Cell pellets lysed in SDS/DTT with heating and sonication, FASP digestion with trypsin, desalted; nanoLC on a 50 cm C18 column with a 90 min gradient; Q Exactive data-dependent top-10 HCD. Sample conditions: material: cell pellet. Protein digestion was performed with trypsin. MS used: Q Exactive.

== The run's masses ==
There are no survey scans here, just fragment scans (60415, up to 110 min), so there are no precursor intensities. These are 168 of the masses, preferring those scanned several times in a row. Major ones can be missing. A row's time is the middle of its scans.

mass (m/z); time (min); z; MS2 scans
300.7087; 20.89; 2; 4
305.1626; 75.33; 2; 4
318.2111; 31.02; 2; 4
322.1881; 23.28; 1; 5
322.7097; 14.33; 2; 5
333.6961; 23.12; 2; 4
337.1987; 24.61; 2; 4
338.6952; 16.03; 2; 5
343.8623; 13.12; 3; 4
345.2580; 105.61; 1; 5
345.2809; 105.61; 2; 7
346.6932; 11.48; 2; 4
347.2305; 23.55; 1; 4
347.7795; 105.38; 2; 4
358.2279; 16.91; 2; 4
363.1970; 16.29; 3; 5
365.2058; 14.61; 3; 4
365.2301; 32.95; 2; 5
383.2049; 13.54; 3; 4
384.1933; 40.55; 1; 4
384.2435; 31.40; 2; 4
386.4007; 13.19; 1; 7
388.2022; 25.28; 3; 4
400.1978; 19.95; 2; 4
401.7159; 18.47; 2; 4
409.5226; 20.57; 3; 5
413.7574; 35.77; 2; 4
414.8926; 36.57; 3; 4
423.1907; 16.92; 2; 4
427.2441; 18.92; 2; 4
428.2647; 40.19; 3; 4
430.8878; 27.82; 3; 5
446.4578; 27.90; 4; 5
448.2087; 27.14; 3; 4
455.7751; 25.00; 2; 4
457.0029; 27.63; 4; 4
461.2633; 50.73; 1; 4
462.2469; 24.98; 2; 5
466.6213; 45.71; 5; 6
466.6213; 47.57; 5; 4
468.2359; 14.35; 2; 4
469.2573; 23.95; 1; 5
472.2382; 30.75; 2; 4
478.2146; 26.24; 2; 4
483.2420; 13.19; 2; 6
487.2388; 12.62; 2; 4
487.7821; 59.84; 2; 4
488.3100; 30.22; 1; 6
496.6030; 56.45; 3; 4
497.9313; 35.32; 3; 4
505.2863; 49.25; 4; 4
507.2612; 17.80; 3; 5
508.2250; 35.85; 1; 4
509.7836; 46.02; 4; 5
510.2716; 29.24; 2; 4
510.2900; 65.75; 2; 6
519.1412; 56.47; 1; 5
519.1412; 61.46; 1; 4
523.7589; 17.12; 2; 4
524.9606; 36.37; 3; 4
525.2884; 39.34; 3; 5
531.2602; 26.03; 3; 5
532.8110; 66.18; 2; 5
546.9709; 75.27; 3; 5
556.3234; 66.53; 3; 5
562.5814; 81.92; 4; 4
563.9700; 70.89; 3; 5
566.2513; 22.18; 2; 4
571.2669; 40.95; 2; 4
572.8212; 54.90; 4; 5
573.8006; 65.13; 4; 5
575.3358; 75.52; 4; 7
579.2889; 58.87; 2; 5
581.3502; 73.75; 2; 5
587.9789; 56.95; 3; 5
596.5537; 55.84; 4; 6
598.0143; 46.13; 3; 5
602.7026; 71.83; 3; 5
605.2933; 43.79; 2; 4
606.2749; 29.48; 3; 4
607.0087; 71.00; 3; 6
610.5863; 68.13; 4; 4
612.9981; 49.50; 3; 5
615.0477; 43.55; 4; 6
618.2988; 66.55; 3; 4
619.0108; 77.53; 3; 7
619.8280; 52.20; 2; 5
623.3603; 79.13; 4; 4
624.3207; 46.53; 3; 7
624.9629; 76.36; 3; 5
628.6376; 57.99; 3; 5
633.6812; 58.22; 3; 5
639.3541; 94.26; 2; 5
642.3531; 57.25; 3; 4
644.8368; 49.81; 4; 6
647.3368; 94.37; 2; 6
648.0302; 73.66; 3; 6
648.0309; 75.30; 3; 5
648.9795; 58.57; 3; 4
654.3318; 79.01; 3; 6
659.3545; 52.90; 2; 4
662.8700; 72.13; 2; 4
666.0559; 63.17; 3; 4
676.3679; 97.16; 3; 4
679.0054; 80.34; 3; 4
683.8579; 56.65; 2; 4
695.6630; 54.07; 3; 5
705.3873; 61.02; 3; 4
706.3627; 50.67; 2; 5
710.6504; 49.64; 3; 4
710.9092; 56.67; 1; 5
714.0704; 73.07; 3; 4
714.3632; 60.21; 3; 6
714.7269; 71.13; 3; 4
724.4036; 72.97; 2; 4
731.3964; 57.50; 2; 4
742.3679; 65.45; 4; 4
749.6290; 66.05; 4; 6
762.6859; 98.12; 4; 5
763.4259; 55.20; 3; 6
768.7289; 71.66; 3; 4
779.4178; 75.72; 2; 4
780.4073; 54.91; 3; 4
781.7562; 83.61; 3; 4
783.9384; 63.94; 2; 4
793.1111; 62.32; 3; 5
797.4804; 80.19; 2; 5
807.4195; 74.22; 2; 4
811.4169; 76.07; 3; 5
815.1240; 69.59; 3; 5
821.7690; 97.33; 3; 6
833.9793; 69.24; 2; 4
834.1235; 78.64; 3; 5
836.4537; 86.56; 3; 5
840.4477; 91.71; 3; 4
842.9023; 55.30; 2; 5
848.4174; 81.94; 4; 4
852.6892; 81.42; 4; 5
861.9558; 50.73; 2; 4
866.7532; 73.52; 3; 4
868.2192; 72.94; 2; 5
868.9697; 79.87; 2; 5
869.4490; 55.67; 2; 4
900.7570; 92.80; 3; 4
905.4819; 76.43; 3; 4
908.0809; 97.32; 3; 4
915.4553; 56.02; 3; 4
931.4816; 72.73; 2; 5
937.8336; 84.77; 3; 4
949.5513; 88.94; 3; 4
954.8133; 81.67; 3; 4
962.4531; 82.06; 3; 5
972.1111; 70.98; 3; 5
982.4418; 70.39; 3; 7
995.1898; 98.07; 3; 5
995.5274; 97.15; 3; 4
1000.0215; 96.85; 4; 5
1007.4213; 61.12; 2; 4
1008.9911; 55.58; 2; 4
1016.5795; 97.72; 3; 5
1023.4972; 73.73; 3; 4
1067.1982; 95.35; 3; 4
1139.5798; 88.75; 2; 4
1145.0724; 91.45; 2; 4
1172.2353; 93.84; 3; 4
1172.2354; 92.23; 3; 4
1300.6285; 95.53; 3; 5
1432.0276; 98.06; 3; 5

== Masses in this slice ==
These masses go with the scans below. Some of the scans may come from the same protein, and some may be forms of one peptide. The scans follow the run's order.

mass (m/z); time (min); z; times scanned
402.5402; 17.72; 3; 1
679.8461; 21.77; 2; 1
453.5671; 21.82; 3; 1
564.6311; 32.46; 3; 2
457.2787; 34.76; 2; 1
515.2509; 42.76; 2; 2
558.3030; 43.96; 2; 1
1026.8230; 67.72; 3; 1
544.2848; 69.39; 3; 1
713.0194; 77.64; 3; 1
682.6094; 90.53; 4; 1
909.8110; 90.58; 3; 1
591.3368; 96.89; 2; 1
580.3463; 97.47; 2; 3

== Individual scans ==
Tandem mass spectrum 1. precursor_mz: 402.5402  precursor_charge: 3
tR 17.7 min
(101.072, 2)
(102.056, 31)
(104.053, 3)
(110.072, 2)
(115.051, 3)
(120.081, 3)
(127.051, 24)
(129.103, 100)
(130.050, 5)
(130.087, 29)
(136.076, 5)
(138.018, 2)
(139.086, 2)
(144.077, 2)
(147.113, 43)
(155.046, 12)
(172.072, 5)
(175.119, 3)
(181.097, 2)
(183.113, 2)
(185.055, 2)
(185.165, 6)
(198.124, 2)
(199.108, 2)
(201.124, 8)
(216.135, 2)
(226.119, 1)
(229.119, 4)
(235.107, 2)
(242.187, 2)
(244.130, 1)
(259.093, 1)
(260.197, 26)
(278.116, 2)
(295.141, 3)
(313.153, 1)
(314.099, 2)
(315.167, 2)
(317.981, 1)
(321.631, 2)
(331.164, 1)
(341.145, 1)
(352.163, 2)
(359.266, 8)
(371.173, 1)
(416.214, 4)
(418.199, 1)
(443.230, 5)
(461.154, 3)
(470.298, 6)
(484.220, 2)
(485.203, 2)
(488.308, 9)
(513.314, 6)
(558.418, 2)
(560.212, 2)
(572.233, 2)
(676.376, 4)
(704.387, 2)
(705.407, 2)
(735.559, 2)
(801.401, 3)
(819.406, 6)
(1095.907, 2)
Fragment matches: 147.113 is y1; 260.197 is y2; 359.266 is y3; 488.308 is y4; 704.387 is y6; 819.406 is y7; 172.072 is b2; 129.103 is y1-H2O; 130.087 is y1-NH3; 242.187 is y2-H2O; 470.298 is y4-H2O; 801.401 is y7-H2O; 155.046 is b2-NH3; 484.220 is b5-H2O; 485.203 is b5-NH3; 572.233 is b6-NH3; 144.077 is a2; 313.153 is internal-SKD-H2O; 331.164 is internal-SKD; 461.154 is internal-DSEE; 102.056 is E immonium
Match: GNSKDSEEVLK, probability 0.99

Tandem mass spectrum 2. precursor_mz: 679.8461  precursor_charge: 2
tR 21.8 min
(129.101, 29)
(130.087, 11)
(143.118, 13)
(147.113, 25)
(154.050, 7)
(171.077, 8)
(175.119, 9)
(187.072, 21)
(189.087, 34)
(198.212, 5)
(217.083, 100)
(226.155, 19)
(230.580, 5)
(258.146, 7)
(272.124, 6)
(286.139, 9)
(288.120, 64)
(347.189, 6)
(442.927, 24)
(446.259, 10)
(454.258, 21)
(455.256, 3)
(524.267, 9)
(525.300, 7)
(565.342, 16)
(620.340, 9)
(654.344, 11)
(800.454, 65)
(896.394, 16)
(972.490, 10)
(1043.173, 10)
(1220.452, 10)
Fragment matches: 147.113 is y1; 347.189 is y3; 446.259 is y4; 800.454 is y7; 972.490 is y9; 217.083 is b2; 288.120 is b3; 129.101 is y1-H2O; 130.087 is y1-NH3; 258.146 is y2-H2O; 896.394 is b9-NH3; 189.087 is a2; 226.155 is internal-PK; 272.124 is internal-VGD; 525.300 is internal-PKEVA; 654.344 is internal-PKEVAE
Match: SEAVGDPKEVAEK, probability 0.99

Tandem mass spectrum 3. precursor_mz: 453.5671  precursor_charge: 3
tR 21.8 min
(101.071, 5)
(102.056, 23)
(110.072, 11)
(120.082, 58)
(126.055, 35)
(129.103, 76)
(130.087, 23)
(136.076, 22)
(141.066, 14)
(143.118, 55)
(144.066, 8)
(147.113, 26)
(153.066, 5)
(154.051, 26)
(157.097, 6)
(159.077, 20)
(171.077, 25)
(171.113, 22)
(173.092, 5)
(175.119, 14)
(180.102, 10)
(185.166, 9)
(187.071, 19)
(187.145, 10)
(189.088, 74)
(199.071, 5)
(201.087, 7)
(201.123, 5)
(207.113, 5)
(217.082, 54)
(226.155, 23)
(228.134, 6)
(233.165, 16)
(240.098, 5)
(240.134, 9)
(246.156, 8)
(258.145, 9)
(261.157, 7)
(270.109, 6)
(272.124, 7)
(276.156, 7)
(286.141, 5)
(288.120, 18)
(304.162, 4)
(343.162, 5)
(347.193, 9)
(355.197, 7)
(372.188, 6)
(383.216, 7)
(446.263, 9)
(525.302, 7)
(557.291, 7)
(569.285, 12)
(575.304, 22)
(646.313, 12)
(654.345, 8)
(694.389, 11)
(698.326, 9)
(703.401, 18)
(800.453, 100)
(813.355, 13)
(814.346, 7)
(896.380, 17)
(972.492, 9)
The same neutral mass as scan 2, at another charge and at about the same time. Recurring here: that scan's b2, b3, y1, y3, y4 and y7.
Fragment matches: 147.113 is y1; 276.156 is y2; 347.193 is y3; 446.263 is y4; 575.304 is y5; 703.401 is y6; 800.453 is y7; 217.082 is b2; 288.120 is b3; 129.103 is y1-H2O; 130.087 is y1-NH3; 258.145 is y2-H2O; 557.291 is y5-H2O; 199.071 is b2-H2O; 270.109 is b3-H2O; 189.088 is a2; 228.134 is internal-AVG; 272.124 is internal-VGD; 343.162 is internal-AVGD; 355.197 is internal-PKE; 525.302 is internal-PKEVA; 654.345 is internal-PKEVAE; 102.056 is E immonium
Match: SEAVGDPKEVAEK, probability 0.99

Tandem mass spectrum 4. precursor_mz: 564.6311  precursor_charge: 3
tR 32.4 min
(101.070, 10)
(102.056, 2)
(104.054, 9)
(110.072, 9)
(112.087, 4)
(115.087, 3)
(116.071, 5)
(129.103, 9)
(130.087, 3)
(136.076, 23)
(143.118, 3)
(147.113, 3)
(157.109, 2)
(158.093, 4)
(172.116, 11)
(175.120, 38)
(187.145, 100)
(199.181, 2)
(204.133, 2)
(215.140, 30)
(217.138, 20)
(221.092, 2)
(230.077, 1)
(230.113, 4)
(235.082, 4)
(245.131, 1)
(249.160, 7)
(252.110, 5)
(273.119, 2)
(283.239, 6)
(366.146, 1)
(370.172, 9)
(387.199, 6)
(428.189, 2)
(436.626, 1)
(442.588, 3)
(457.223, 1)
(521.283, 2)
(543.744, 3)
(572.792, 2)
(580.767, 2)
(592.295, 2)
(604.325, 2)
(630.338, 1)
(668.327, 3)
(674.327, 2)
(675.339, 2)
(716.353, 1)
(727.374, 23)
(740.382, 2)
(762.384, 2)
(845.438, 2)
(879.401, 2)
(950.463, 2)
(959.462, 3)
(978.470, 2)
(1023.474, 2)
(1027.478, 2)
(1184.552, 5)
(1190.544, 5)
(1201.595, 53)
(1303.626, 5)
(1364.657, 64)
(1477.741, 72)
Fragment matches: none
Match: not identified

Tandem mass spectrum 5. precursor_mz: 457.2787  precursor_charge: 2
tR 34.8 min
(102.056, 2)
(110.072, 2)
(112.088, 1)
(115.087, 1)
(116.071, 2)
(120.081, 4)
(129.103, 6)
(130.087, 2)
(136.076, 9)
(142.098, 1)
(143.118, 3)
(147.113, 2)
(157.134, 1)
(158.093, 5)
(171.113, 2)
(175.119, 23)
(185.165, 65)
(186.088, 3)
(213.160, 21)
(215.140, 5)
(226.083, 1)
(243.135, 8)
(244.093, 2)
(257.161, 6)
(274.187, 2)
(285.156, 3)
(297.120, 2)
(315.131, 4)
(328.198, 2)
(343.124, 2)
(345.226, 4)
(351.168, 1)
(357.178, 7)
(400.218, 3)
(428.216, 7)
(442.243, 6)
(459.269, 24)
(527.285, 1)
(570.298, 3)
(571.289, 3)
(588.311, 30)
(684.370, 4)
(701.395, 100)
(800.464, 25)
Fragment matches: 175.119 is y1; 274.187 is y2; 345.226 is y3; 459.269 is y4; 588.311 is y5; 701.395 is y6; 800.464 is y7; 213.160 is b2; 158.093 is y1-NH3; 257.161 is y2-NH3; 328.198 is y3-NH3; 442.243 is y4-NH3; 570.298 is y5-H2O; 571.289 is y5-NH3; 684.370 is y6-NH3; 185.165 is a2; 143.118 is internal-AV-CO; 171.113 is internal-AV; 186.088 is internal-NA; 215.140 is internal-LE-CO; 226.083 is internal-EN-H2O; 243.135 is internal-LE; 244.093 is internal-EN; 285.156 is internal-NAV; 297.120 is internal-ENA-H2O; 315.131 is internal-ENA; 357.178 is internal-LEN; 428.216 is internal-LENA; 102.056 is E immonium; 112.088 is R-NH3 immonium
Match: IVLENAVR, probability 0.99

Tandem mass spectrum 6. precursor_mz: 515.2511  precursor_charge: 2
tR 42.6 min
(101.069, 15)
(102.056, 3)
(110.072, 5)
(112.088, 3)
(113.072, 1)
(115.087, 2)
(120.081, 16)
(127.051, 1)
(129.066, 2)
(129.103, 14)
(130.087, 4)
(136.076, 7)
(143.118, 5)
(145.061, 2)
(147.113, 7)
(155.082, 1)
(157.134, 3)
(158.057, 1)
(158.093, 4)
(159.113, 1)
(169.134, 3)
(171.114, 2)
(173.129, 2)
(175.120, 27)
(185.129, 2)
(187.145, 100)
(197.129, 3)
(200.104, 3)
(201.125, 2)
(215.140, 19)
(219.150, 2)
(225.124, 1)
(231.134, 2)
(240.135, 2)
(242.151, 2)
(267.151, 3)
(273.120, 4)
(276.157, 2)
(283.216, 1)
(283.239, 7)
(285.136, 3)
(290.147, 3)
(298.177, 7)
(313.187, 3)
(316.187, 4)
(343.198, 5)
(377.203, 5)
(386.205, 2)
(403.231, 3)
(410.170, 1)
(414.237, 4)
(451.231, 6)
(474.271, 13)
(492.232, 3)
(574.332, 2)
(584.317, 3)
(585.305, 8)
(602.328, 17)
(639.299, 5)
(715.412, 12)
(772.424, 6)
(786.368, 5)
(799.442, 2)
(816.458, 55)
Fragment matches: 147.113 is y1; 276.157 is y2; 377.203 is y3; 492.232 is y4; 639.299 is y5; 786.368 is y6; 145.061 is b2; 129.103 is y1-H2O; 130.087 is y1-NH3; 127.051 is b2-H2O; 102.056 is E immonium; 120.081 is F immonium
Match: GSVFFDTEK, probability 0.90
Further peaks fit a co-eluting peptide: TITLQAIDR/2 at m/z 515.80, with 175.120 is y1; 215.140 is b2; 290.147 is y2; 316.187 is b3; 403.231 is y3; 474.271 is y4; 602.328 is y5; 715.412 is y6; 816.458 is y7

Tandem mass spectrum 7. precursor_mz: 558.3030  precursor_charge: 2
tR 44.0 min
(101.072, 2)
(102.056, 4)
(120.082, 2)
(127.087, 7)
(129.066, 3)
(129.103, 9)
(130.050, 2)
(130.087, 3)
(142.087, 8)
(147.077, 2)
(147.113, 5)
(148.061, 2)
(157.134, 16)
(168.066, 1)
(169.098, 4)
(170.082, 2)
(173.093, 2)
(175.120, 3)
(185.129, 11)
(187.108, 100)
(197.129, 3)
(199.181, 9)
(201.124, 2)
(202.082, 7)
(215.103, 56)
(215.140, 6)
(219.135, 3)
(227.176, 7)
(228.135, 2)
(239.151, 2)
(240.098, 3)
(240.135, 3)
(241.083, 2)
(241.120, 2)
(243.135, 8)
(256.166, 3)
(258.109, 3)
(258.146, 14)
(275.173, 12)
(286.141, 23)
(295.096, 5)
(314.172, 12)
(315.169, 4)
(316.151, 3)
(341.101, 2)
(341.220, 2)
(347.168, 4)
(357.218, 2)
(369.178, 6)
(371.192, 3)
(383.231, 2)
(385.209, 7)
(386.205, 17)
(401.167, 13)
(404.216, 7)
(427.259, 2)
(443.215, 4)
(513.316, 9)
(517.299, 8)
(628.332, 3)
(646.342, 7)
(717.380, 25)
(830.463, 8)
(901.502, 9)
Fragment matches: 147.113 is y1; 275.173 is y2; 404.216 is y3; 517.299 is y4; 646.342 is y5; 717.380 is y6; 830.463 is y7; 901.502 is y8; 215.103 is b2; 286.141 is b3; 129.103 is y1-H2O; 130.087 is y1-NH3; 386.205 is y3-H2O; 628.332 is y5-H2O; 187.108 is a2; 258.146 is a3; 157.134 is internal-AL-CO; 185.129 is internal-AL; 215.140 is internal-EI-CO; 240.098 is internal-EQ-H2O; 243.135 is internal-EI; 256.166 is internal-ALA; 258.109 is internal-EQ; 314.172 is internal-LAE; 371.192 is internal-IEQ; 385.209 is internal-ALAE; 427.259 is internal-LAEI; 443.215 is internal-AEIE; 101.072 is Q immonium; 102.056 is E immonium
Match: DVALAEIEQK, probability 0.99

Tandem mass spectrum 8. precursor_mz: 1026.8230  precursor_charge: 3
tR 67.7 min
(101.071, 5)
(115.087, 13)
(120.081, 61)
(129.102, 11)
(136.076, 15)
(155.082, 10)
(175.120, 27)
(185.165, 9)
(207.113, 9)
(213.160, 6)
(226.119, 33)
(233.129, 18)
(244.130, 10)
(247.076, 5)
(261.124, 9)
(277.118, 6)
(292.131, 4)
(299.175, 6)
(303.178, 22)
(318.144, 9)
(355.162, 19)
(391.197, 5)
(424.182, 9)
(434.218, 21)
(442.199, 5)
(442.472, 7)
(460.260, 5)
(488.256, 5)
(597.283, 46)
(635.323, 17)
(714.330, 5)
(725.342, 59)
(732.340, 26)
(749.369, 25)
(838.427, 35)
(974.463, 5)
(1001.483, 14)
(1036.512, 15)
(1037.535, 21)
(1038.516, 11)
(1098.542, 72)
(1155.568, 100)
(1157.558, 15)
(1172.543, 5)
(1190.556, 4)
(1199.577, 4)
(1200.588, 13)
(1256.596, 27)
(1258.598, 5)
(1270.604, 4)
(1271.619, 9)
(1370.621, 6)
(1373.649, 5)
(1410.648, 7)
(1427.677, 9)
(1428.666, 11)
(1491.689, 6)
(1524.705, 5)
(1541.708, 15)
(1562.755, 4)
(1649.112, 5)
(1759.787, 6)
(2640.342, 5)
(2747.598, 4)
Fragment matches: 175.120 is y1; 303.178 is y3; 434.218 is y4; 597.283 is y5; 725.342 is y6; 838.427 is y7; 1001.483 is y8; 1098.542 is y9; 1155.568 is y10; 1427.677 is y13; 1541.708 is y14; 244.130 is b2; 488.256 is b4; 635.323 is b5; 749.369 is b6; 1190.556 is b10; 1410.648 is y13-NH3; 1524.705 is y14-NH3; 226.119 is b2-H2O; 732.340 is b6-NH3; 1172.543 is b10-H2O; 1373.649 is b12-NH3; 460.260 is a4; 155.082 is internal-GP; 233.129 is internal-PY-CO; 247.076 is internal-DM; 261.124 is internal-PY; 292.131 is internal-QY; 318.144 is internal-GPY; 355.162 is internal-PQE; 101.071 is Q immonium; 120.081 is F immonium; 136.076 is Y immonium
Match: KDMLFNPQESLSFNGNTGPYLQYMGAR, probability 0.99

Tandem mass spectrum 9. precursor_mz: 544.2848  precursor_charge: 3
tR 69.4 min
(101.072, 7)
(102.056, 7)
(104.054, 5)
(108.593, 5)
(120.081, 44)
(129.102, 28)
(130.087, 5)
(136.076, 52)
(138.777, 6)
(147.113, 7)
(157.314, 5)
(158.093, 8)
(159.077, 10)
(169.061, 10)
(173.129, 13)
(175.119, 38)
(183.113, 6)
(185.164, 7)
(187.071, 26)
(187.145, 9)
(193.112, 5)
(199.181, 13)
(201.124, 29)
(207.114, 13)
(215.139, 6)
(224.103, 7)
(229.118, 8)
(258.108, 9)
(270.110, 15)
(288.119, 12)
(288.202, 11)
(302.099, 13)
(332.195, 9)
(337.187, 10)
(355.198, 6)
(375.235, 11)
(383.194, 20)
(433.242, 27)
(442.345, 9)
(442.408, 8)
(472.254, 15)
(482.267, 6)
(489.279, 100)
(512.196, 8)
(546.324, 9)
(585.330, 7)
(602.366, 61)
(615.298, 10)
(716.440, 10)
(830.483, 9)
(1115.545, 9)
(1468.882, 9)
Fragment matches: 175.119 is y1; 288.202 is y2; 375.235 is y3; 489.279 is y4; 602.366 is y5; 187.071 is b2; 288.119 is b3; 615.298 is b6; 158.093 is y1-NH3; 472.254 is y4-NH3; 585.330 is y5-NH3; 169.061 is b2-H2O; 270.110 is b3-H2O; 383.194 is b4-H2O; 102.056 is a1; 159.077 is a2; 173.129 is internal-SL-CO; 183.113 is internal-SL-H2O; 187.145 is internal-TI-CO; 201.124 is internal-SL; 215.139 is internal-TI; 229.118 is internal-DL; 302.099 is internal-DAD
Match: EGTIVDADDLINSLR, probability 0.99

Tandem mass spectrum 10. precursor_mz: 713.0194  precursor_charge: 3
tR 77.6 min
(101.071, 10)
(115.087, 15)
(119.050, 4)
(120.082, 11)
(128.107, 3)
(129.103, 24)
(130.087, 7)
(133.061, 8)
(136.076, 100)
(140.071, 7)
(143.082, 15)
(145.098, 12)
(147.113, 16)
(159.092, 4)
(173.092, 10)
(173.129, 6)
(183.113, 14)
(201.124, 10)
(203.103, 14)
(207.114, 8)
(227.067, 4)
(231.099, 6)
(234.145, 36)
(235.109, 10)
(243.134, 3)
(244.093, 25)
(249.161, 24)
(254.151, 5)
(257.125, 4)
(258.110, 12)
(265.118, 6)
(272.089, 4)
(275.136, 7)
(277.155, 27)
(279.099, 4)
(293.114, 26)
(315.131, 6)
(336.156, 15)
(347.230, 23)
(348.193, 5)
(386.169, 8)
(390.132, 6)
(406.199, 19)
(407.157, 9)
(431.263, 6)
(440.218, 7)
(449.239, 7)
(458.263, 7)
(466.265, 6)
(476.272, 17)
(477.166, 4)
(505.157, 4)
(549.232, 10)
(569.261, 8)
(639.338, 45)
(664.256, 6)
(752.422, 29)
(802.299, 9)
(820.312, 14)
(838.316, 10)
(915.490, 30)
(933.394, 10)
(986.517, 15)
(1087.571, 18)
Fragment matches: 147.113 is y1; 234.145 is y2; 347.230 is y3; 476.272 is y4; 639.338 is y5; 752.422 is y6; 915.490 is y7; 986.517 is y8; 1087.571 is y9; 143.082 is b2; 258.110 is b3; 386.169 is b4; 549.232 is b5; 664.256 is b6; 838.316 is b8; 129.103 is y1-H2O; 130.087 is y1-NH3; 458.263 is y4-H2O; 449.239 is y7-H2O 2+; 820.312 is b8-H2O; 933.394 is b9-H2O; 115.087 is a2; 145.098 is internal-TA-CO; 173.092 is internal-TA; 173.129 is internal-SI-CO; 183.113 is internal-SI-H2O; 201.124 is internal-SI; 207.114 is internal-AY-CO; 235.109 is internal-AY; 243.134 is internal-EL; 244.093 is internal-DQ; 249.161 is internal-YL-CO; 265.118 is internal-YE-CO; 277.155 is internal-YL; 279.099 is internal-YD; 293.114 is internal-YE; 315.131 is internal-ADQ; 336.156 is internal-TAY; 348.193 is internal-AYL; 406.199 is internal-LYE; 407.157 is internal-DQY; 440.218 is internal-YLY; 569.261 is internal-YLYE; 101.071 is Q immonium; 136.076 is Y immonium
Match: AADQYDSSIVTAYLYELSK, probability 0.99

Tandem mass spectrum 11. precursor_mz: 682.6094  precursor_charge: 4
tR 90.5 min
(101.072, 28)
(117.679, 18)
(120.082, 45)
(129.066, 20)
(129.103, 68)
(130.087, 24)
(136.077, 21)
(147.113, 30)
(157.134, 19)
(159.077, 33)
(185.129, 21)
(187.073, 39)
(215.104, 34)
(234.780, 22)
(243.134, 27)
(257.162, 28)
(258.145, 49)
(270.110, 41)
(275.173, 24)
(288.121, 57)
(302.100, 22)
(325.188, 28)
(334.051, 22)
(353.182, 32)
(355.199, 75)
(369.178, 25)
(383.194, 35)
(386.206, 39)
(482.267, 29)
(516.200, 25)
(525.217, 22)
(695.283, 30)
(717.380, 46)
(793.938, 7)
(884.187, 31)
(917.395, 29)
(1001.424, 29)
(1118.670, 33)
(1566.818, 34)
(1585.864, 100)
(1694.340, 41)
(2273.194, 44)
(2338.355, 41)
Against scan 9, this peptide measures about 1096.58 Da heavier. The peaks in common include that scan's b2 and b3. Moved by the same mass: that scan's y4 to 1585.864 (y14 here).
Fragment matches: 147.113 is y1; 275.173 is y2; 717.380 is y6; 1585.864 is y14; 187.073 is b2; 288.121 is b3; 129.103 is y1-H2O; 130.087 is y1-NH3; 257.162 is y2-H2O; 258.145 is y2-NH3; 386.206 is y3-H2O; 270.110 is b3-H2O; 383.194 is b4-H2O; 482.267 is b5-H2O; 159.077 is a2; 302.100 is internal-DAD; 101.072 is Q immonium
Match: EGTIVDADDLINSLRDVALAEIEQK, probability 0.90

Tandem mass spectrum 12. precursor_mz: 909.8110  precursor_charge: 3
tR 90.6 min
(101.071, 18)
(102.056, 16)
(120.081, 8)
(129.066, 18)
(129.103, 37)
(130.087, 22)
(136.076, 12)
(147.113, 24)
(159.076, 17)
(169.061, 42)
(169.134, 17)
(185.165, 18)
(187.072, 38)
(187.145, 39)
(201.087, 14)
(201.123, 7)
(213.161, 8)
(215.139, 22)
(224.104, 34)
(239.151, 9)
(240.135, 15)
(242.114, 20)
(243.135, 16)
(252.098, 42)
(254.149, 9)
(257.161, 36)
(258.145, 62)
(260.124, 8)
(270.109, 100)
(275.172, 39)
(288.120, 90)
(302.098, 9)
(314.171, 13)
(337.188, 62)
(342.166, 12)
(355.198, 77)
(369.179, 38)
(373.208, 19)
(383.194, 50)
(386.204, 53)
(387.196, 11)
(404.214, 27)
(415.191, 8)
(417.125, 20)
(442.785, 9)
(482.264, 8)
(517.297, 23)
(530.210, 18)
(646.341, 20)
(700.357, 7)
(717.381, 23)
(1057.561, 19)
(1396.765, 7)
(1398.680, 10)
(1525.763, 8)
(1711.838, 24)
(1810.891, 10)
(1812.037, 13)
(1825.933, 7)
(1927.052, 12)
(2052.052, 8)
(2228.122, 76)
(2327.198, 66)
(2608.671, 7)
Same neutral mass as scan 11, in a different charge state and at about the same time. Shared peaks include that scan's b2, b3, y1, y2 and y6.
Fragment matches: 147.113 is y1; 275.172 is y2; 404.214 is y3; 517.297 is y4; 646.341 is y5; 717.381 is y6; 1812.037 is y16; 1927.052 is y17; 2228.122 is y20; 2327.198 is y21; 187.072 is b2; 288.120 is b3; 129.103 is y1-H2O; 130.087 is y1-NH3; 257.161 is y2-H2O; 258.145 is y2-NH3; 386.204 is y3-H2O; 700.357 is y6-NH3; 169.061 is b2-H2O; 270.109 is b3-H2O; 383.194 is b4-H2O; 482.264 is b5-H2O; 102.056 is a1; 159.076 is a2; 260.124 is a3; 185.165 is internal-IV-CO; 187.145 is internal-TI-CO; 201.087 is internal-AE; 201.123 is internal-SL; 213.161 is internal-IV; 215.139 is internal-TI; 243.135 is internal-EI; 302.098 is internal-DAD; 314.171 is internal-LAE; 417.125 is internal-DADD; 101.071 is Q immonium
Match: EGTIVDADDLINSLRDVALAEIEQK, probability 0.99

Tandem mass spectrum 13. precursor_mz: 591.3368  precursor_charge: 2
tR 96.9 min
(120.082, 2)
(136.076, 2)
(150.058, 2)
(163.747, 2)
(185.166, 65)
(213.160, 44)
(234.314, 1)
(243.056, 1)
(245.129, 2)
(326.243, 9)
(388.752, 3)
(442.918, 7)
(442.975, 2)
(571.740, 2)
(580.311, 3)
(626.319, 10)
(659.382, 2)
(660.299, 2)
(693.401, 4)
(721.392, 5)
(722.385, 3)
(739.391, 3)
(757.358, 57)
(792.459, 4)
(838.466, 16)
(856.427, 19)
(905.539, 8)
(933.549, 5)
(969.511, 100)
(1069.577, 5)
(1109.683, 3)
Fragment matches: 150.058 is y1; 660.299 is y5; 757.358 is y6; 856.427 is y7; 969.511 is y8; 213.160 is b2; 326.243 is b3; 933.549 is b8; 185.166 is a2; 245.129 is internal-PF; 120.082 is F immonium
Match: LVLVPFLEVM plus a sodium ion in place of a proton (+21.982 Da), site not determined, probability 0.90

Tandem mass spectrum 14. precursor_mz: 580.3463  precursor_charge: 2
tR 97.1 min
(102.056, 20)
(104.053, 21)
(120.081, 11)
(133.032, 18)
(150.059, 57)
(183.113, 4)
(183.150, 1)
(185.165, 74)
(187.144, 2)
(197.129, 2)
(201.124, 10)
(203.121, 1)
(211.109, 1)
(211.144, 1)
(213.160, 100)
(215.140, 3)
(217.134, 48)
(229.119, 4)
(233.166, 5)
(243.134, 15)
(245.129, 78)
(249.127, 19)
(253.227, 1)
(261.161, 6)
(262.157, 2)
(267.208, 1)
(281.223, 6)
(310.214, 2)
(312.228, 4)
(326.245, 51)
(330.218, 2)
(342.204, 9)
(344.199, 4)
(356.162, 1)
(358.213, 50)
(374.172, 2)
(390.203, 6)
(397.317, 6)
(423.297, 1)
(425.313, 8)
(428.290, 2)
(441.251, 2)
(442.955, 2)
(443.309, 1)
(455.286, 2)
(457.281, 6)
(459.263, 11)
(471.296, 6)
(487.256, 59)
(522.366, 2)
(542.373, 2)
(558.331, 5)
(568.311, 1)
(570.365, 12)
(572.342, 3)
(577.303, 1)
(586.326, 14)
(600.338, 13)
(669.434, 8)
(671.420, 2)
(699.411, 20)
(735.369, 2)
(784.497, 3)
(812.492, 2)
Against scan 13, this peptide measures about 21.98 Da lighter. The peaks in common include that scan's b2, b3 and y1.
Fragment matches: 150.059 is y1; 249.127 is y2; 213.160 is b2; 326.245 is b3; 425.313 is b4; 522.366 is b5; 669.434 is b6; 185.165 is a2; 397.317 is a4; 197.129 is internal-VP; 201.124 is internal-EV-CO; 211.109 is internal-EV-H2O; 215.140 is internal-LE-CO; 217.134 is internal-PF-CO; 229.119 is internal-EV; 233.166 is internal-FL-CO; 243.134 is internal-LE; 245.129 is internal-PF; 261.161 is internal-FL; 310.214 is internal-LVP; 312.228 is internal-VLV; 342.204 is internal-LEV; 344.199 is internal-VPF; 358.213 is internal-PFL; 390.203 is internal-FLE; 457.281 is internal-LVPF; 487.256 is internal-PFLE; 586.326 is internal-PFLEV; 102.056 is E immonium; 104.053 is M immonium; 120.081 is F immonium
Match: LVLVPFLEVM, probability 0.90; alternatively LVIVPFLEVM, probability 0.10
These differ only by I and L, which have the same mass.

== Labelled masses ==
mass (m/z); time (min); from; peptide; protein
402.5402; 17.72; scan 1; GNSKDSEEVLK; Uncharacterized protein (A0A0B7GUN6)
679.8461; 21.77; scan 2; SEAVGDPKEVAEK; argS
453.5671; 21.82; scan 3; SEAVGDPKEVAEK; argS
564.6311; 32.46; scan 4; unlabelled; -
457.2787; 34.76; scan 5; IVLENAVR; argS
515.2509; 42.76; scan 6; GSVFFDTEK; Uncharacterized protein (A0A0B7GUN6)
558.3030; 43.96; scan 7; DVALAEIEQK; argS
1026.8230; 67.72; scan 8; KDMLFNPQESLSFNGNTGPYLQYMGAR; argS
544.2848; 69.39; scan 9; EGTIVDADDLINSLR; argS
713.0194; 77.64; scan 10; AADQYDSSIVTAYLYELSK; argS
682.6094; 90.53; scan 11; EGTIVDADDLINSLRDVALAEIEQK; argS
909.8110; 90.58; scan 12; EGTIVDADDLINSLRDVALAEIEQK; argS
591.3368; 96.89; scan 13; LVLVPFLEVM plus a sodium ion in place of a proton (+21.982 Da), site not determined; argS
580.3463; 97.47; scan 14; LVLVPFLEVM; argS

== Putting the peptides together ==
- Scans 1 and 6: 2 peptides of Uncharacterized protein (FUT82_10835, A0A0B7GUN6, Treponema phagedenis). These scans cover residues 12-20 and 286-296 of its 302 residues.
- Scans 2, 3, 5, 7, 8, 9, 10, 11, 12, 13 and 14: 8 peptides of Arginine--tRNA ligase (argS, A0AAE6IVN8, Treponema phagedenis). These scans cover residues 392-416, 419-431, 448-474, 523-541 and 573-590 of its 590 residues.